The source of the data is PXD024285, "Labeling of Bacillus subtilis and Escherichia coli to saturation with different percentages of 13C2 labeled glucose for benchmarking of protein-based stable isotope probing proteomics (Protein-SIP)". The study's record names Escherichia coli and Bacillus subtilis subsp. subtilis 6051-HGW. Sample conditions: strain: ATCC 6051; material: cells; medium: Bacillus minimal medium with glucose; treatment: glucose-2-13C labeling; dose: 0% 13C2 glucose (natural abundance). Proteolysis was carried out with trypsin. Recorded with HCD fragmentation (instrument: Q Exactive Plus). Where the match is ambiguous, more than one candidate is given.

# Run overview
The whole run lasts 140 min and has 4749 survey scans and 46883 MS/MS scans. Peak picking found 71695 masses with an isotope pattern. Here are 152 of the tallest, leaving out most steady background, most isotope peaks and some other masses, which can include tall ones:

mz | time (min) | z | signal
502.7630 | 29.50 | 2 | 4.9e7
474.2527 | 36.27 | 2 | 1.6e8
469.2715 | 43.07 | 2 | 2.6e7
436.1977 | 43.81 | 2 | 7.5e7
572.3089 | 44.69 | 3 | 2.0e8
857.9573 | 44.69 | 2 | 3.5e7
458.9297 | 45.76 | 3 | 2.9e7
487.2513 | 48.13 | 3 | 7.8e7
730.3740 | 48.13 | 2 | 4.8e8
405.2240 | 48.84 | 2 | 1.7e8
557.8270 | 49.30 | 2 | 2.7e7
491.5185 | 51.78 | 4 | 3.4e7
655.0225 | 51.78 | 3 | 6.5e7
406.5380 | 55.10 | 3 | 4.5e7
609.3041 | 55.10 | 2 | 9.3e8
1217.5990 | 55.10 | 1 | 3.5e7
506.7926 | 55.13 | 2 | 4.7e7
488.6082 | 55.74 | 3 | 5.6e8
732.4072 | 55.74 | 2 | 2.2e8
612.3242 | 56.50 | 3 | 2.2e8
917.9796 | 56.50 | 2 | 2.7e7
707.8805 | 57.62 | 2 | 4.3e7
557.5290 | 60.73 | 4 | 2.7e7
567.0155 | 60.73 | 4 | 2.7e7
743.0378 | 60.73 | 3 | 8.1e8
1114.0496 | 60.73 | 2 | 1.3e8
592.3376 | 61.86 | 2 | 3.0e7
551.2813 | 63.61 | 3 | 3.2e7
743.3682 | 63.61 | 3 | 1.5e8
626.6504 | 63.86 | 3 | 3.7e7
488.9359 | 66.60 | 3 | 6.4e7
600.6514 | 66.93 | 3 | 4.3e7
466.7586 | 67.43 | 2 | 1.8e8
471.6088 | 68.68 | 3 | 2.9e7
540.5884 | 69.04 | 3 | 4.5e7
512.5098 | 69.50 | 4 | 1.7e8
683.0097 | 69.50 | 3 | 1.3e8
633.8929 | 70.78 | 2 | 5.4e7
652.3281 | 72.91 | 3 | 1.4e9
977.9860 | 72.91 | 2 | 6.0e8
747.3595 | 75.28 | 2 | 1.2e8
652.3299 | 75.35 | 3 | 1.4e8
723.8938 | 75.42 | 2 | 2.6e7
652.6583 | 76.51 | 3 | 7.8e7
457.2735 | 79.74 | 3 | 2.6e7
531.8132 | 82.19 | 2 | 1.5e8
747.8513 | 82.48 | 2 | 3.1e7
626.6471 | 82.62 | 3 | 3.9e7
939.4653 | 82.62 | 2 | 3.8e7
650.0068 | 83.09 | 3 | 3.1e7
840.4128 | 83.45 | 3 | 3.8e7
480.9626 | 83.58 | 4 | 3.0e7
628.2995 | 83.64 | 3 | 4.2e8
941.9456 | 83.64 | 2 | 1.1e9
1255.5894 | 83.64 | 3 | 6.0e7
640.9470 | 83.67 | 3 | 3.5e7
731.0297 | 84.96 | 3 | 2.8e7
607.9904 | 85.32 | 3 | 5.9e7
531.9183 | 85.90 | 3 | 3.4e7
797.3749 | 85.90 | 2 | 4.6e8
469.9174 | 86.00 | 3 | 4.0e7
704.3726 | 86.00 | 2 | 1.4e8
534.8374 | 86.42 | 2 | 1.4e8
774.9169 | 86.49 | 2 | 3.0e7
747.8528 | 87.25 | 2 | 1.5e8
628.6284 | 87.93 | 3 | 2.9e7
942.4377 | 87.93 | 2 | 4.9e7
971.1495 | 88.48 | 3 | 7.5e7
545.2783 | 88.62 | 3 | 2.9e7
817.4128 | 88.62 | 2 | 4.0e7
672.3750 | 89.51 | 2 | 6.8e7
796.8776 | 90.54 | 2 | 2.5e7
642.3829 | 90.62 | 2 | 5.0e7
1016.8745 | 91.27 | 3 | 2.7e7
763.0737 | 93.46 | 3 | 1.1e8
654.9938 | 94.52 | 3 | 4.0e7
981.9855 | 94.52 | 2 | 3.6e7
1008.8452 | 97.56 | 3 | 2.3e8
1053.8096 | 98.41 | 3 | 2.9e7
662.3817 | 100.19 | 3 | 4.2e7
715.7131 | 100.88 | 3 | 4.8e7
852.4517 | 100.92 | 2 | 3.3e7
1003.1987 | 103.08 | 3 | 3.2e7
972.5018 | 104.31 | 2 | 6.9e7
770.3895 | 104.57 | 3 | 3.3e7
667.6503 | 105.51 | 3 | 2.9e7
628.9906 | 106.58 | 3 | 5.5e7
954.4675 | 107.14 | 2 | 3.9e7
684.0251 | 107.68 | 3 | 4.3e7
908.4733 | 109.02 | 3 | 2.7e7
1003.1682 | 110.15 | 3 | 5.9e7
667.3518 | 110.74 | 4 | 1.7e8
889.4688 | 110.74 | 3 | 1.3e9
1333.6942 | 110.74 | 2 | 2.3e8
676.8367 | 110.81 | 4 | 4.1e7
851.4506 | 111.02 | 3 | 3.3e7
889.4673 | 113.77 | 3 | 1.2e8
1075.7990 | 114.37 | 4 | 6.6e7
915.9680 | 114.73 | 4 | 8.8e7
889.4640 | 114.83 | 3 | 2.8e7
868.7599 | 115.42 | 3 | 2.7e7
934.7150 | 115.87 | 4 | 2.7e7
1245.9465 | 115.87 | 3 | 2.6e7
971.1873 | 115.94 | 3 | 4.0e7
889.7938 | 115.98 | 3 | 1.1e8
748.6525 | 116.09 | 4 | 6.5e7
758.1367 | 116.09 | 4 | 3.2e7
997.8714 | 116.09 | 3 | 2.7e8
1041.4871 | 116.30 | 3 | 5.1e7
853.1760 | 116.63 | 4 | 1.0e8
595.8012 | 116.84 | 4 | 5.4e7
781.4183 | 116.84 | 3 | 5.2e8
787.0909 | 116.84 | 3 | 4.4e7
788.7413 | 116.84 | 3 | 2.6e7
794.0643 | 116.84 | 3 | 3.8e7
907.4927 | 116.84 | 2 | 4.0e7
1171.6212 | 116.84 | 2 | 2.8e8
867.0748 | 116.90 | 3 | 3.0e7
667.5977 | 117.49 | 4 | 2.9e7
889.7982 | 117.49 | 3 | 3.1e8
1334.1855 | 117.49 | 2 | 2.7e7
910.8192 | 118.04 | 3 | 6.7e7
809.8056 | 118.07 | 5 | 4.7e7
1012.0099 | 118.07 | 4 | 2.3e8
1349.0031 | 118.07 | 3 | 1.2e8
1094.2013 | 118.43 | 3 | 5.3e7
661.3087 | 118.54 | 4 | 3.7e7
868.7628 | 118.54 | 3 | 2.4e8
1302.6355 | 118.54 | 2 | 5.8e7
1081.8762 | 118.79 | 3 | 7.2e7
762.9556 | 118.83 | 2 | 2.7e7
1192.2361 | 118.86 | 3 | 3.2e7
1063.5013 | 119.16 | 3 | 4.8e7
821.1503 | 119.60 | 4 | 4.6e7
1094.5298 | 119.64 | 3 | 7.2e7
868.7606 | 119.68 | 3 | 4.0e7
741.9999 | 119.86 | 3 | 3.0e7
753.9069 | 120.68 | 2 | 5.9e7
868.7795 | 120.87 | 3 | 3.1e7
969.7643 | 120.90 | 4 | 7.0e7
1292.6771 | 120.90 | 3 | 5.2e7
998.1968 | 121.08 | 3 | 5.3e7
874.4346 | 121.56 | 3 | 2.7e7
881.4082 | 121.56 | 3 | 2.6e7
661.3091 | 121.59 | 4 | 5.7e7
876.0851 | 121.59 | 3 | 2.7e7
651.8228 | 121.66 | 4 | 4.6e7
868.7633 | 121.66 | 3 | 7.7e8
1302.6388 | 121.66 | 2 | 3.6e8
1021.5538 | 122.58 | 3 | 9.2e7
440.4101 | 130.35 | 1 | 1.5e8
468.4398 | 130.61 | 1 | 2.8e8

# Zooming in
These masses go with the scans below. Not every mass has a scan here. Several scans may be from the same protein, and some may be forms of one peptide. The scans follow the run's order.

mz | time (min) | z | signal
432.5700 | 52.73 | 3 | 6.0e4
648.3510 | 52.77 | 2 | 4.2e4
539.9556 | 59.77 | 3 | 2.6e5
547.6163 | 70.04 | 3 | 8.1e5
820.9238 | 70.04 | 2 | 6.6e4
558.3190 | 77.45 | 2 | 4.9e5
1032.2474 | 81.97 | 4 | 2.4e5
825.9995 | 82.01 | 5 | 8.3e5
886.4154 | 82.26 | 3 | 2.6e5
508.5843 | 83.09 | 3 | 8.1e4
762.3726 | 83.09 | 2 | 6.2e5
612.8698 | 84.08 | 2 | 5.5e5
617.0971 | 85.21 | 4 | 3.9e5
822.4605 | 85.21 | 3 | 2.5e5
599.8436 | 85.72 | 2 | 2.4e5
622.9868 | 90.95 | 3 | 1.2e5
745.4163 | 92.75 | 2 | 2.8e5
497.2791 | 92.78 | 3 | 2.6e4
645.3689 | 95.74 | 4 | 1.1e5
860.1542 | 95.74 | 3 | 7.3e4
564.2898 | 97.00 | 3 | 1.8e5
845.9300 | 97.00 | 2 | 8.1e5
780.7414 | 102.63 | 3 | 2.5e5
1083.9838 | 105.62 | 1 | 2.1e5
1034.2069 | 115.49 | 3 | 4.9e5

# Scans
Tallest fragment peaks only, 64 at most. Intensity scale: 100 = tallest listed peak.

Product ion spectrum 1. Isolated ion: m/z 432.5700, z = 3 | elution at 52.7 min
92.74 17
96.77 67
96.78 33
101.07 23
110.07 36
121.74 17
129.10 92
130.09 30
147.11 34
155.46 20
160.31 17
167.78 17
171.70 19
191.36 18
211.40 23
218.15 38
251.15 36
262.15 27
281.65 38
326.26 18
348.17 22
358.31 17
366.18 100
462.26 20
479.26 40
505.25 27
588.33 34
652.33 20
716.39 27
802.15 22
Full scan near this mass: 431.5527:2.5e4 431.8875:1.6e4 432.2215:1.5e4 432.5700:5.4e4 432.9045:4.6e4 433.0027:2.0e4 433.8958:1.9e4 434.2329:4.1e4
Peak identities: 147.11 (y1), 218.15 (y2), 588.33 (y5), 716.39 (y6), 251.15 (b2), 366.18 (b3), 479.26 (b4), 129.10 (y1-H2O), 130.09 (y1-NH3), 348.17 (b3-H2O), 281.65 (b5-H2O²⁺), 101.07 (immonium Q), 110.07 (immonium H)
Sequence: HLDLTQEQLAK - 99%

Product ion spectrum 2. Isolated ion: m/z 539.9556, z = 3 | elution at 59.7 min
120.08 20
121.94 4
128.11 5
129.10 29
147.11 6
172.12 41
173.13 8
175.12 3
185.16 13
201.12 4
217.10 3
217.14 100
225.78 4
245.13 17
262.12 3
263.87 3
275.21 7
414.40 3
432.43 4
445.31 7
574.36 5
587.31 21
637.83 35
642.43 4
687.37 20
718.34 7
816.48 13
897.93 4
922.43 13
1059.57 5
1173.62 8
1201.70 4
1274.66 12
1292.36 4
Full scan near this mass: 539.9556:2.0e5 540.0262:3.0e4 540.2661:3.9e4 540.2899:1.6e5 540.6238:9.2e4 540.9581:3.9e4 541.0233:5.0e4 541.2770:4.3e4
Peak identities: 147.11 (y1), 275.21 (y2), 445.31 (y4), 574.36 (y5), 816.48 (y7), 1059.57 (y9), 1173.62 (y10), 587.31 (y10²⁺), 1274.66 (y11), 637.83 (y11²⁺), 687.37 (y12²⁺), 245.13 (b2), 129.10 (y1-H2O), 217.14 (a2), 173.13 (internal-VT-CO), 201.12 (internal-VT)
Sequence: MIVTNDQELEGLKK - 99%

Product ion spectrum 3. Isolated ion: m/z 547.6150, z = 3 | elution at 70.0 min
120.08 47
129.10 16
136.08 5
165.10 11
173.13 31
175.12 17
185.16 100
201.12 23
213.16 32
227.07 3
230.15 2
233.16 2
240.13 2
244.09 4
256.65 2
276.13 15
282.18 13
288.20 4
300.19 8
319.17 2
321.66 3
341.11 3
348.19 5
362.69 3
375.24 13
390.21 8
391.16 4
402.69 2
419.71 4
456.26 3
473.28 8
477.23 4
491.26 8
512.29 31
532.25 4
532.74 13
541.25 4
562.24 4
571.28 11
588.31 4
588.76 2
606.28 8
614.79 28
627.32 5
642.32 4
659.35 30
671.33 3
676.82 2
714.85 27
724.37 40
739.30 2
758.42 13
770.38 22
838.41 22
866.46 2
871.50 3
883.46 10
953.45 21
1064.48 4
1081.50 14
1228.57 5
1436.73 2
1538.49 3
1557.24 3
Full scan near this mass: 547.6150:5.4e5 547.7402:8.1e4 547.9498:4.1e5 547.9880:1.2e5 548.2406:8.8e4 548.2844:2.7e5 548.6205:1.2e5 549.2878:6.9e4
Peak identities: 175.12 (y1), 288.20 (y2), 375.24 (y3), 512.29 (y4), 256.65 (y4²⁺), 627.32 (y5), 724.37 (y6), 362.69 (y6²⁺), 838.41 (y7), 419.71 (y7²⁺), 953.45 (y8), 477.23 (y8²⁺), 1081.50 (y9), 541.25 (y9²⁺), 1228.57 (y10), 614.79 (y10²⁺), 671.33 (y11²⁺), 714.85 (y12²⁺), 213.16 (b2), 300.19 (b3), 1064.48 (y9-NH3), 532.25 (y9-H2O²⁺), 532.74 (y9-NH3²⁺), 606.28 (y10-NH3²⁺), 282.18 (b3-H2O), 185.16 (a2), 173.13 (internal-SL-CO), 201.12 (internal-SL), 244.09 (internal-QD), 276.13 (internal-FQ), 348.19 (internal-SLF), 391.16 (internal-FQD), 120.08 (immonium F)
Sequence: LVSLFQDNPDHSIR - 90%
Looks chimeric with: RADLDAQLVADNIAR (3+, m/z 547.63): 456.26 (b4), 473.28 (y4), 571.28 (b5), 588.31 (y5), 642.32 (b6), 659.35 (y6), 758.42 (y7), 770.38 (b7), 871.50 (y8), 883.46 (b8)

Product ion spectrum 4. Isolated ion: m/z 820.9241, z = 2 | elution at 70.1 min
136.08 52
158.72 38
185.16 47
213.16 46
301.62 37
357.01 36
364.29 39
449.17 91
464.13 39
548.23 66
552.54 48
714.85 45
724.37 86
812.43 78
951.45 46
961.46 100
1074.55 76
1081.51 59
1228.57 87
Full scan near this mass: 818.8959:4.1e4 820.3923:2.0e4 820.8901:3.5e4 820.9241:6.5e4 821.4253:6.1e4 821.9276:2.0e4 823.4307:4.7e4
Same neutral mass as scan 3, in a different charge state and at about the same time. Recurring here: that scan's b2, y6, y9, y10 and y12²⁺.
Peak identities: 724.37 (y6), 1081.51 (y9), 1228.57 (y10), 714.85 (y12²⁺), 213.16 (b2), 185.16 (a2)
Sequence: LVSLFQDNPDHSIR - 90%

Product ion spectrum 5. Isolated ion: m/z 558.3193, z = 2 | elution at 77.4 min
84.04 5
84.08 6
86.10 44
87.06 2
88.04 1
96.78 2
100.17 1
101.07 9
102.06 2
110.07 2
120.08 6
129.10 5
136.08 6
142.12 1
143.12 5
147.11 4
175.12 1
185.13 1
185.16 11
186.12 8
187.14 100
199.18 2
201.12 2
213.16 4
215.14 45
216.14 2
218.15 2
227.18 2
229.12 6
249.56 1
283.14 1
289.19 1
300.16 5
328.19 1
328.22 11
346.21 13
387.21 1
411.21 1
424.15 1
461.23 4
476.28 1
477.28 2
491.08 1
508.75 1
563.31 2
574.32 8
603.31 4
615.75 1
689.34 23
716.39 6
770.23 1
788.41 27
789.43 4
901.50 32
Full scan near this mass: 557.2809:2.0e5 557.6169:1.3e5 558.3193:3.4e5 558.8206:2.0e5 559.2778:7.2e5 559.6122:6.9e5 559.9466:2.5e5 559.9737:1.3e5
Peak identities: 147.11 (y1), 218.15 (y2), 289.19 (y3), 346.21 (y4), 461.23 (y5), 574.32 (y6), 689.34 (y7), 788.41 (y8), 901.50 (y9), 215.14 (b2), 328.22 (b3), 129.10 (y1-H2O), 201.12 (y2-NH3), 187.14 (a2), 185.16 (internal-LV-CO), 199.18 (internal-LL-CO), 213.16 (internal-LV), 227.18 (internal-LL), 229.12 (internal-DL), 84.08 (immonium K-NH3), 86.10 (immonium L/I), 88.04 (immonium D)
Sequence: TLLVDLDGAAK - 99%

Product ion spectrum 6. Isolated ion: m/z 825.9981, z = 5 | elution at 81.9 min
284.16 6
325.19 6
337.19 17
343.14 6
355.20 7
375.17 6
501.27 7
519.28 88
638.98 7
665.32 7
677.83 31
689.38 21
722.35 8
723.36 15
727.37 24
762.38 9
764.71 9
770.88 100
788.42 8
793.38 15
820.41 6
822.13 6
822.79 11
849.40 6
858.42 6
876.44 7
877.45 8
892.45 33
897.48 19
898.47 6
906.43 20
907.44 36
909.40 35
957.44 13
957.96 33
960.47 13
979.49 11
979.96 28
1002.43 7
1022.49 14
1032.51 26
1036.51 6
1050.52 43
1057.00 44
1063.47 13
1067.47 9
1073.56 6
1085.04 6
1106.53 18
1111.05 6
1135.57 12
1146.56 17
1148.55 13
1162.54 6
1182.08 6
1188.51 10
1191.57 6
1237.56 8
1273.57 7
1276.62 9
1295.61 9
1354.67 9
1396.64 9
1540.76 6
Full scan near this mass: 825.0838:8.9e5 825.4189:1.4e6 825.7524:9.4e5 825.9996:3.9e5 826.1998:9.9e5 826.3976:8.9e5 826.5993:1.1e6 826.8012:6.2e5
Peak identities: 519.28 (y5), 689.38 (y7), 897.48 (y9), 1354.67 (y13), 677.83 (y13²⁺), 727.37 (y14²⁺), 1540.76 (y15), 770.88 (y15²⁺), 907.44 (y17²⁺), 957.96 (y18²⁺), 638.98 (y18³⁺), 723.36 (y21³⁺), 665.32 (b6), 722.35 (b7), 793.38 (b8), 892.45 (b9), 979.49 (b10), 1050.52 (b11), 1276.62 (b13), 906.43 (b17²⁺), 979.96 (b18²⁺), 1057.00 (b20²⁺), 1106.53 (b21²⁺), 501.27 (y5-H2O), 1032.51 (b11-H2O), 337.19 (internal-PEK-H2O), 355.20 (internal-PEK), 375.17 (internal-TC[Carbamidomethyl]I)
Sequence: AVLDEHGAVSAPEKEYDFPGVTC[Carbamidomethyl]ISVNDEVAHGIPSTSK - 90%

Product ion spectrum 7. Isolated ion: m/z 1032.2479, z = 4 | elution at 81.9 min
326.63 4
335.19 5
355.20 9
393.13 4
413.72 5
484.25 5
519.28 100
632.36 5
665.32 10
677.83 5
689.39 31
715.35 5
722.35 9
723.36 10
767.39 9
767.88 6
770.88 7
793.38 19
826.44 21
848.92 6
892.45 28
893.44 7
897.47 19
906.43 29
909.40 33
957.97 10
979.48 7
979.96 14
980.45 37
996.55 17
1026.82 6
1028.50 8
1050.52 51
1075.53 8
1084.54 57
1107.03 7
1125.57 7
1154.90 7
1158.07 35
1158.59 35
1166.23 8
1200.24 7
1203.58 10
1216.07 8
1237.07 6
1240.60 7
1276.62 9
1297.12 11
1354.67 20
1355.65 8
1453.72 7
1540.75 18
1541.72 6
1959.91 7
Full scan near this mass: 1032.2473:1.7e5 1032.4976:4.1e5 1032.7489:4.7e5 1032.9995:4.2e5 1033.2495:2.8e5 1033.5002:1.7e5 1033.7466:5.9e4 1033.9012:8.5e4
The same neutral mass as scan 6, in a different charge state and at about the same time. Recurring here: scan 6's y7, y9, y13, y13²⁺, y15, y15²⁺, y18²⁺ and y21³⁺.
Peak identities: 335.19 (y3), 519.28 (y5), 632.36 (y6), 689.39 (y7), 826.44 (y8), 413.72 (y8²⁺), 897.47 (y9), 996.55 (y10), 1240.60 (y12), 1354.67 (y13), 677.83 (y13²⁺), 1453.72 (y14), 1540.75 (y15), 770.88 (y15²⁺), 957.97 (y18²⁺), 1084.54 (y21²⁺), 723.36 (y21³⁺), 1158.07 (y22²⁺), 1297.12 (y24²⁺), 1200.24 (y34³⁺), 665.32 (b6), 722.35 (b7), 793.38 (b8), 892.45 (b9), 979.48 (b10), 1050.52 (b11), 1276.62 (b13), 767.39 (b15²⁺), 848.92 (b16²⁺), 906.43 (b17²⁺), 979.96 (b18²⁺), 1028.50 (b19²⁺), 1237.07 (b23²⁺), 1075.53 (y21-H2O²⁺), 355.20 (internal-PEK)
Sequence: AVLDEHGAVSAPEKEYDFPGVTC[Carbamidomethyl]ISVNDEVAHGIPSTSK - 99%

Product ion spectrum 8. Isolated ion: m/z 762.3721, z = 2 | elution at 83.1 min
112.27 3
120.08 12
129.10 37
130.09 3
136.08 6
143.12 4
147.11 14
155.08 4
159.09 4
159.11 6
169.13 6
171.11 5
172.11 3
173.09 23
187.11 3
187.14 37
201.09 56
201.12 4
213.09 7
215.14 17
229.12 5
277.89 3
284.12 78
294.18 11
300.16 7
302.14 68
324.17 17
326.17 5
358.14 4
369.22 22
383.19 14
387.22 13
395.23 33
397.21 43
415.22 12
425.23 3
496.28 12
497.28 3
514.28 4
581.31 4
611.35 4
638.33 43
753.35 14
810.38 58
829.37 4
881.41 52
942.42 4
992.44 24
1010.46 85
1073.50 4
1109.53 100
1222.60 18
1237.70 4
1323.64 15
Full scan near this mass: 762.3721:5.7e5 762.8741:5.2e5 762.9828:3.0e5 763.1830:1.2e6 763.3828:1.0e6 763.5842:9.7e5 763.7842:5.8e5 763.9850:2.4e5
Peak identities: 147.11 (y1), 294.18 (y2), 395.23 (y3), 581.31 (y4), 638.33 (y5), 753.35 (y6), 810.38 (y7), 881.41 (y8), 1010.46 (y9), 1109.53 (y10), 1222.60 (y11), 1323.64 (y12), 201.09 (b2), 302.14 (b3), 415.22 (b4), 514.28 (b5), 129.10 (y1-H2O), 130.09 (y1-NH3), 992.44 (y9-H2O), 284.12 (b3-H2O), 397.21 (b4-H2O), 496.28 (b5-H2O), 173.09 (a2), 387.22 (a4), 187.14 (internal-TI-CO), 201.12 (internal-VE-CO), 215.14 (internal-TI), 229.12 (internal-VE), 300.16 (internal-VEA), 120.08 (immonium F), 159.09 (immonium W)
Sequence: AETIVEAGDGWTFK - 99%

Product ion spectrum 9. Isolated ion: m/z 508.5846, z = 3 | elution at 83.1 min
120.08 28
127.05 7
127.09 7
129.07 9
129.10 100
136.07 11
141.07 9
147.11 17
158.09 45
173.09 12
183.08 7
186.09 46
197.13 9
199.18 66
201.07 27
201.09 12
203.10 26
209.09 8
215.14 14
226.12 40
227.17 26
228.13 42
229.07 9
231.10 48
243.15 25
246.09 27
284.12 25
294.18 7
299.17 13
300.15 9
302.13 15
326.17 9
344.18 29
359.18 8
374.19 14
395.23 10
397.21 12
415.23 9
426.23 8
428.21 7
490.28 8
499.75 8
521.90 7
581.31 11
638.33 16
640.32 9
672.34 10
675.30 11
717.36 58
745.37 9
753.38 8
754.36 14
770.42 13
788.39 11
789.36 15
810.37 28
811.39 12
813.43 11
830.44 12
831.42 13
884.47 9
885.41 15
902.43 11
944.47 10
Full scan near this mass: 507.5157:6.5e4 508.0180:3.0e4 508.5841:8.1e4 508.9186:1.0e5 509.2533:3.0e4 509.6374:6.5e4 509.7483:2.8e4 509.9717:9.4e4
Same neutral mass as scan 8, at another charge and at about the same time. Shared peaks include that scan's b2, b3, y1, y2, y3, y4, y5 and y7.
Peak identities: 147.11 (y1), 294.18 (y2), 395.23 (y3), 581.31 (y4), 638.33 (y5), 810.37 (y7), 201.09 (b2), 302.13 (b3), 129.10 (y1-H2O), 183.08 (b2-H2O), 284.12 (b3-H2O), 397.21 (b4-H2O), 753.38 (b8-H2O), 173.09 (a2), 120.08 (immonium F)
Sequence: AETIVEAGDGWTFK - 99%

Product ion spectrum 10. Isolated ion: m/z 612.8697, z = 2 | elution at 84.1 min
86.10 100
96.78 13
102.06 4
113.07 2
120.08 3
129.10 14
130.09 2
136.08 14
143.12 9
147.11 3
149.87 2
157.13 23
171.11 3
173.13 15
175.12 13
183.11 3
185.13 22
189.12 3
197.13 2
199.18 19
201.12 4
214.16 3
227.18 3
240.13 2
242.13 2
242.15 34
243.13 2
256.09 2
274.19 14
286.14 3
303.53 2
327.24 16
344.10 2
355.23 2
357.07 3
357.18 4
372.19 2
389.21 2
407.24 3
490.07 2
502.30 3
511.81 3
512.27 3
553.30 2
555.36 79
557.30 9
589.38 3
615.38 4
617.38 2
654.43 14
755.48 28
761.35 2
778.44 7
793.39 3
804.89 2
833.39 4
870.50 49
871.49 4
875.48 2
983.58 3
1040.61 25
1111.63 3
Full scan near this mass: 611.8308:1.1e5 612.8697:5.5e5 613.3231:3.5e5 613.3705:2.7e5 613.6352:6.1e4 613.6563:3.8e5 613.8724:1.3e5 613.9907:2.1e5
Peak identities: 175.12 (y1), 274.19 (y2), 555.36 (y5), 654.43 (y6), 755.48 (y7), 870.50 (y8), 983.58 (y9), 1040.61 (y10), 185.13 (b2), 242.15 (b3), 355.23 (b4), 511.81 (y10-H2O²⁺), 553.30 (b6-H2O), 157.13 (a2), 214.16 (a3), 327.24 (a4), 143.12 (internal-GL-CO), 171.11 (internal-GL), 173.13 (internal-TV-CO), 183.11 (internal-TV-H2O), 197.13 (internal-VP), 201.12 (internal-TV), 286.14 (internal-GLD), 357.18 (internal-AGLD), 86.10 (immonium L/I)
Sequence: LAGLDTVPAIVR - 99%

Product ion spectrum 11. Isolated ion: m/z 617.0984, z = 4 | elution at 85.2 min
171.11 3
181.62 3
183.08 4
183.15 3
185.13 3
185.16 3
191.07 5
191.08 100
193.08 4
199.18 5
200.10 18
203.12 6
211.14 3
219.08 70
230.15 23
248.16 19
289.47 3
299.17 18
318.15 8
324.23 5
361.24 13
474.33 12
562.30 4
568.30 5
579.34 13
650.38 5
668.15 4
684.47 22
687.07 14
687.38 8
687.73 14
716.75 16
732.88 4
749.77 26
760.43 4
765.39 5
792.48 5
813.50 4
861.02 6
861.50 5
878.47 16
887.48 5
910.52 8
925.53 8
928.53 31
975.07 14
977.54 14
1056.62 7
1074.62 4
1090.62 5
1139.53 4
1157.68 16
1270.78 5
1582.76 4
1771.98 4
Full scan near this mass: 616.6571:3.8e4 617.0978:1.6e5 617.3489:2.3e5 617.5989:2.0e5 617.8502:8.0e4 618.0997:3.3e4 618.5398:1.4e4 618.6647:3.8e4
Peak identities: 248.16 (y2), 361.24 (y3), 474.33 (y4), 684.47 (y6), 813.50 (y7), 928.53 (y8), 1056.62 (y9), 1157.68 (y10), 579.34 (y10²⁺), 1270.78 (y11), 792.48 (y14²⁺), 861.02 (y15²⁺), 925.53 (y16²⁺), 975.07 (y17²⁺), 650.38 (y17³⁺), 1074.62 (y19²⁺), 716.75 (y19³⁺), 749.77 (y20³⁺), 219.08 (b2), 318.15 (b3), 230.15 (y2-H2O), 910.52 (y8-H2O), 191.08 (a2), 171.11 (internal-VA), 183.15 (internal-PI-CO), 200.10 (internal-AQ), 211.14 (internal-PI), 299.17 (internal-VAQ), 324.23 (internal-PII)
Sequence: SMVAQVEHTIVITKDEPIILTK - 99%

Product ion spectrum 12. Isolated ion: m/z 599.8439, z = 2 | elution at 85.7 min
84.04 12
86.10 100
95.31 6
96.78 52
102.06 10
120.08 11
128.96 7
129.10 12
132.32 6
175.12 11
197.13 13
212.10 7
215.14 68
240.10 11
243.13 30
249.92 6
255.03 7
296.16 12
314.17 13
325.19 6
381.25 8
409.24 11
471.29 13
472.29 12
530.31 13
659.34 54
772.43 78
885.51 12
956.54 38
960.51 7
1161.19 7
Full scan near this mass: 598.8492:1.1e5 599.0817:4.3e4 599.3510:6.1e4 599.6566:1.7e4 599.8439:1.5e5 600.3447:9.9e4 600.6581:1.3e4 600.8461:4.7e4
Peak identities: 175.12 (y1), 530.31 (y4), 659.34 (y5), 772.43 (y6), 885.51 (y7), 956.54 (y8), 243.13 (b2), 314.17 (b3), 296.16 (b3-H2O), 409.24 (b4-H2O), 102.06 (a1), 215.14 (a2), 84.04 (immonium E-H2O), 86.10 (immonium L/I)
Sequence: EIALLENLQR - 99%

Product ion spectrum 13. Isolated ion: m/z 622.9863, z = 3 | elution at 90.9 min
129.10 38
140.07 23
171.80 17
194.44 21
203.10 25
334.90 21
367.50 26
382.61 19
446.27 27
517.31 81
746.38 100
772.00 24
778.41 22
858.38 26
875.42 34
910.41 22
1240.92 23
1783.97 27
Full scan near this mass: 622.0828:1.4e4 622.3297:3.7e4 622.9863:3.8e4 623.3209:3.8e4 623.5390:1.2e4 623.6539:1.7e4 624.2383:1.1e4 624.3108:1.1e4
Peak identities: 446.27 (y4), 517.31 (y5), 746.38 (y7), 875.42 (y8), 203.10 (a2)
Sequence: TESYAILTLENDAATVR - 90%

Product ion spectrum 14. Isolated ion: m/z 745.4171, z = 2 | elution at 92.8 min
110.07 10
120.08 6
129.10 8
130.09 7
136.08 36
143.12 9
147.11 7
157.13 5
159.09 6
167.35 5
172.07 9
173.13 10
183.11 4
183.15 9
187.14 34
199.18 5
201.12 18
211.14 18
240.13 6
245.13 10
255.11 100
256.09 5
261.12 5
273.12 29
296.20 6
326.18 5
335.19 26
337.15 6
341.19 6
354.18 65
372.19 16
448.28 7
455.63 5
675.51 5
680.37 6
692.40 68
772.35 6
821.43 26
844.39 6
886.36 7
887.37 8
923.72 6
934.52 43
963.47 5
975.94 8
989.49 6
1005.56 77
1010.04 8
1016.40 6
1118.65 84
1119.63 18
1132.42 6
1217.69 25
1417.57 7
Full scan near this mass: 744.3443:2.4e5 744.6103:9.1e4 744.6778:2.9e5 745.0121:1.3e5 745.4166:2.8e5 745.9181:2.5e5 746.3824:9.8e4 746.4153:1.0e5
Peak identities: 147.11 (y1), 335.19 (y3), 448.28 (y4), 692.40 (y6), 821.43 (y7), 934.52 (y8), 1005.56 (y9), 1118.65 (y10), 172.07 (b2), 273.12 (b3), 372.19 (b4), 129.10 (y1-H2O), 130.09 (y1-NH3), 255.11 (b3-H2O), 256.09 (b3-NH3), 354.18 (b4-H2O), 245.13 (a3), 173.13 (internal-TV-CO), 183.11 (internal-TV-H2O), 201.12 (internal-TV), 120.08 (immonium F)
Sequence: NGTVIALEPFISTK - 99%

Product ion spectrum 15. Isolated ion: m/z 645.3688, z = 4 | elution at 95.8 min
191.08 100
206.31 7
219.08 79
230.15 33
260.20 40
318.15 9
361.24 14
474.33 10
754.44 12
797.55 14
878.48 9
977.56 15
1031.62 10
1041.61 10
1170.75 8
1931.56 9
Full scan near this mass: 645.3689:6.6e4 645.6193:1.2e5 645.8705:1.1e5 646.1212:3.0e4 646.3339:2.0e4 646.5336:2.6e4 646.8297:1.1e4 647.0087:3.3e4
Against scan 11, this peptide measures about 113.08 Da heavier. Shared peaks include scan 11's b2 and b3. Moved by the same mass, divided by the ion's charge: that scan's y2 to 361.24 (y3 here), y3 to 474.33 (y4 here), y6 to 797.55 (y7 here), y8 to 1041.61 (y9 here), y17²⁺ to 1031.62 (y18²⁺ here).
Peak identities: 260.20 (y2), 361.24 (y3), 474.33 (y4), 797.55 (y7), 1041.61 (y9), 1031.62 (y18²⁺), 754.44 (y20³⁺), 219.08 (b2), 318.15 (b3), 191.08 (a2), 230.15 (internal-TK)
Sequence: SMVAQVEHTIVITKDEPIILTKL - 90%

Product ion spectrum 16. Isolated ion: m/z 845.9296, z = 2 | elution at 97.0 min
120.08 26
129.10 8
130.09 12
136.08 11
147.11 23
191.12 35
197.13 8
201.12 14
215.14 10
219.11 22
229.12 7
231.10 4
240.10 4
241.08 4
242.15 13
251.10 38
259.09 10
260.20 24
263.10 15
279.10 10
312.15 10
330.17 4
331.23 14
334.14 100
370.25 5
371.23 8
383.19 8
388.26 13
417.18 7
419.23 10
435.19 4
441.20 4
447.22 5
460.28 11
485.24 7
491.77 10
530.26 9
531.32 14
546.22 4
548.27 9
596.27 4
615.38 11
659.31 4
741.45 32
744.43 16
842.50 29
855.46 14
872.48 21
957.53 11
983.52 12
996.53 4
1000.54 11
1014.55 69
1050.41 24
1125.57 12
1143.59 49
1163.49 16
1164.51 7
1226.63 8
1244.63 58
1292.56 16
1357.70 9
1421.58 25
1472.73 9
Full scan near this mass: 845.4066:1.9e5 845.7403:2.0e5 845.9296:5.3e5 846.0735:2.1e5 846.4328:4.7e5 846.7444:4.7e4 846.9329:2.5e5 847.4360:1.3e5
Peak identities: 147.11 (y1), 260.20 (y2), 331.23 (y3), 460.28 (y4), 531.32 (y5), 741.45 (y7), 842.50 (y8), 957.53 (y9), 1014.55 (y10), 1143.59 (y11), 1244.63 (y12), 1472.73 (y14), 219.11 (b2), 334.14 (b3), 447.22 (b4), 548.27 (b5), 129.10 (y1-H2O), 130.09 (y1-NH3), 996.53 (y10-H2O), 1125.57 (y11-H2O), 1226.63 (y12-H2O), 530.26 (b5-H2O), 659.31 (b6-H2O), 191.12 (a2), 419.23 (a4), 197.13 (internal-LT-H2O), 201.12 (internal-DL-CO), 215.14 (internal-LT), 229.12 (internal-DL), 231.10 (internal-TE), 263.10 (internal-FD), 312.15 (internal-DLT-H2O), 330.17 (internal-DLT), 120.08 (immonium F)
Sequence: AFDLTEGDTPIAEALK - 99%

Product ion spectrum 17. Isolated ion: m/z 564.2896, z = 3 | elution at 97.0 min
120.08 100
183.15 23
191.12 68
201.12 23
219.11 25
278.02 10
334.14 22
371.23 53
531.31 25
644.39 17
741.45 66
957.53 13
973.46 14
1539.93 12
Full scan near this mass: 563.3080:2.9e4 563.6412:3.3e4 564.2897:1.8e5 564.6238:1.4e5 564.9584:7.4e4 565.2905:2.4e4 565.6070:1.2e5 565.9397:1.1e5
The same neutral mass as scan 16, in a different charge state and at about the same time. The peaks in common include that scan's b2, b3, y5, y7 and y9.
Peak identities: 531.31 (y5), 644.39 (y6), 741.45 (y7), 371.23 (y7²⁺), 957.53 (y9), 219.11 (b2), 334.14 (b3), 191.12 (a2), 120.08 (immonium F)
Sequence: AFDLTEGDTPIAEALK - 90%

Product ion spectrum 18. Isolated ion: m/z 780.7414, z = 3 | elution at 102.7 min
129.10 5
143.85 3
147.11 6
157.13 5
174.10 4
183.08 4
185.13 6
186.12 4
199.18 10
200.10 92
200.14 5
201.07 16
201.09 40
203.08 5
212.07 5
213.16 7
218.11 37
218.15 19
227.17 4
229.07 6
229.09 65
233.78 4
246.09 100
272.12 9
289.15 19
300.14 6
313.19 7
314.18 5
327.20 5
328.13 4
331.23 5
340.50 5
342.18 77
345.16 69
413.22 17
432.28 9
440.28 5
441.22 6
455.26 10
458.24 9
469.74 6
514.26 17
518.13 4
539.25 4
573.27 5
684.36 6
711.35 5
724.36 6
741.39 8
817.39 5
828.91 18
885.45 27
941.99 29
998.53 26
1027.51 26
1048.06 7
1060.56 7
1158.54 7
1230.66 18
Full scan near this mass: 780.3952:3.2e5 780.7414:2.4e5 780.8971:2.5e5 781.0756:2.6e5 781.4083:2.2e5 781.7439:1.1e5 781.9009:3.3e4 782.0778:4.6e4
Peak identities: 147.11 (y1), 218.15 (y2), 331.23 (y3), 432.28 (y4), 1060.56 (y9), 1230.66 (y11), 684.36 (y12²⁺), 828.91 (y15²⁺), 885.45 (y16²⁺), 941.99 (y17²⁺), 998.53 (y18²⁺), 1048.06 (y19²⁺), 246.09 (b2), 345.16 (b3), 458.24 (b4), 129.10 (y1-H2O), 200.14 (y2-H2O), 229.07 (b2-NH3), 328.13 (b3-NH3), 441.22 (b4-NH3), 327.20 (internal-NVL)
Sequence: MNVLIISDSHGLEEELQTIAK - 99%

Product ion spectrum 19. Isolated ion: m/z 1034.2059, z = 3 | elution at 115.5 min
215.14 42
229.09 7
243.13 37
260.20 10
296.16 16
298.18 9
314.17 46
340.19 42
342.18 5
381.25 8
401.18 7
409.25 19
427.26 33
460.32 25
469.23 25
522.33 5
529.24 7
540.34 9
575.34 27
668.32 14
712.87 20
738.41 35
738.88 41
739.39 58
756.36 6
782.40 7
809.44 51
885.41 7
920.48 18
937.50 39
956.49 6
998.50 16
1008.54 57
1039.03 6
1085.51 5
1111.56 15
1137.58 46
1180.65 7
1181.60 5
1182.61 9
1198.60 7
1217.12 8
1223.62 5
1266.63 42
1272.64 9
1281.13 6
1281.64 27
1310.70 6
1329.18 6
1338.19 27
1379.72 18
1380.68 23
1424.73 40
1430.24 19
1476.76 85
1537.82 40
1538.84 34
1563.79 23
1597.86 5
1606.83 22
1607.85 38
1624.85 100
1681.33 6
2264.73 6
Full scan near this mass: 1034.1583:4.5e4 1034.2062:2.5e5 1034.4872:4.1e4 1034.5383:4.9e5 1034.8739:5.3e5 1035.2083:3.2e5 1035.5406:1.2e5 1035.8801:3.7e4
Peak identities: 260.20 (y2), 460.32 (y4), 575.34 (y5), 738.41 (y6), 809.44 (y7), 937.50 (y8), 1008.54 (y9), 1137.58 (y10), 1266.63 (y11), 1379.72 (y12), 1476.76 (y13), 738.88 (y13²⁺), 1563.79 (y14), 782.40 (y14²⁺), 1039.03 (y18²⁺), 1281.13 (y22²⁺), 243.13 (b2), 314.17 (b3), 427.26 (b4), 540.34 (b5), 1180.65 (b10), 1424.73 (b12), 712.87 (b12²⁺), 1537.82 (b13), 1624.85 (b14), 920.48 (y8-NH3), 1272.64 (y22-NH3²⁺), 1329.18 (y23-NH3²⁺), 296.16 (b3-H2O), 409.25 (b4-H2O), 522.33 (b5-H2O), 1606.83 (b14-H2O), 1607.85 (b14-NH3), 215.14 (a2), 298.18 (internal-LSP), 340.19 (internal-PLE), 401.18 (internal-RED), 469.23 (internal-PLEE), 529.24 (internal-QRED), 668.32 (internal-PLEEAQ), 739.39 (y13²⁺ isotope)
Sequence: EIALLENLQREDLSPLEEAQAYDSLLK - 99%

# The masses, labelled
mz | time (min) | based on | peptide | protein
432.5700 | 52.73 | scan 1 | HLDLTQEQLAK | spo0J
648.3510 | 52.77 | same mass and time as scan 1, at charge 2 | HLDLTQEQLAK | spo0J
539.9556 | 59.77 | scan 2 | MIVTNDQELEGLKK | mapB
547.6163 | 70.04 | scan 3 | LVSLFQDNPDHSIR | yhfK
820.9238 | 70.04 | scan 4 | LVSLFQDNPDHSIR | yhfK
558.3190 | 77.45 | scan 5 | TLLVDLDGAAK | yhfK
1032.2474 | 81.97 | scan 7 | AVLDEHGAVSAPEKEYDFPGVTC[Carbamidomethyl]ISVNDEVAHGIPSTSK | mapB
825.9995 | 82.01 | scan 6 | AVLDEHGAVSAPEKEYDFPGVTC[Carbamidomethyl]ISVNDEVAHGIPSTSK | mapB
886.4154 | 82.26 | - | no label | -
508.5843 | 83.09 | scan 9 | AETIVEAGDGWTFK | mapB
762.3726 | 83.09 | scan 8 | AETIVEAGDGWTFK | mapB
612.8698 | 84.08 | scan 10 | LAGLDTVPAIVR | spo0J
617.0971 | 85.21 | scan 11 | SMVAQVEHTIVITKDEPIILTK | mapB
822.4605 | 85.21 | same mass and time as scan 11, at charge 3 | SMVAQVEHTIVITKDEPIILTK | mapB
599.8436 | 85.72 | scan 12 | EIALLENLQR | spo0J
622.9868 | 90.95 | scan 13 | TESYAILTLENDAATVR | ysnB
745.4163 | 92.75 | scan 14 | NGTVIALEPFISTK | mapB
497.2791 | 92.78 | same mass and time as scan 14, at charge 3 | NGTVIALEPFISTK | mapB
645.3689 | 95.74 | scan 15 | SMVAQVEHTIVITKDEPIILTKL | mapB
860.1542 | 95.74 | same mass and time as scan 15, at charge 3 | SMVAQVEHTIVITKDEPIILTKL | mapB
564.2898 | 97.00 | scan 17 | AFDLTEGDTPIAEALK | yhfK
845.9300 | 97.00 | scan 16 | AFDLTEGDTPIAEALK | yhfK
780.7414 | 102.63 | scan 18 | MNVLIISDSHGLEEELQTIAK | ysnB
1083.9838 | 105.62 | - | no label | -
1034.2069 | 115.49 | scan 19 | EIALLENLQREDLSPLEEAQAYDSLLK | spo0J

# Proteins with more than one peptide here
- Scans 1, 10, 12 and 19: 4 peptides of Stage 0 sporulation protein J (spo0J, P26497). These scans cover residues 86-97 and 106-143 of its 282 residues.
- Scans 2, 6, 7, 8, 9, 11, 14 and 15: 6 peptides of Methionine aminopeptidase 2 (mapB, O34484). These scans cover residues 1-14, 45-83, 195-222 and 227-249 of its 249 residues.
- Scans 3, 4, 5, 16 and 17: 3 peptides of Uncharacterized sugar epimerase YhfK (yhfK, O07609). These scans cover residues 16-29, 85-95 and 197-212 of its 214 residues.
- Scans 13 and 18: 2 peptides of Probable metallophosphoesterase YsnB (ysnB, P94559). These scans cover residues 1-21 and 135-151 of its 169 residues.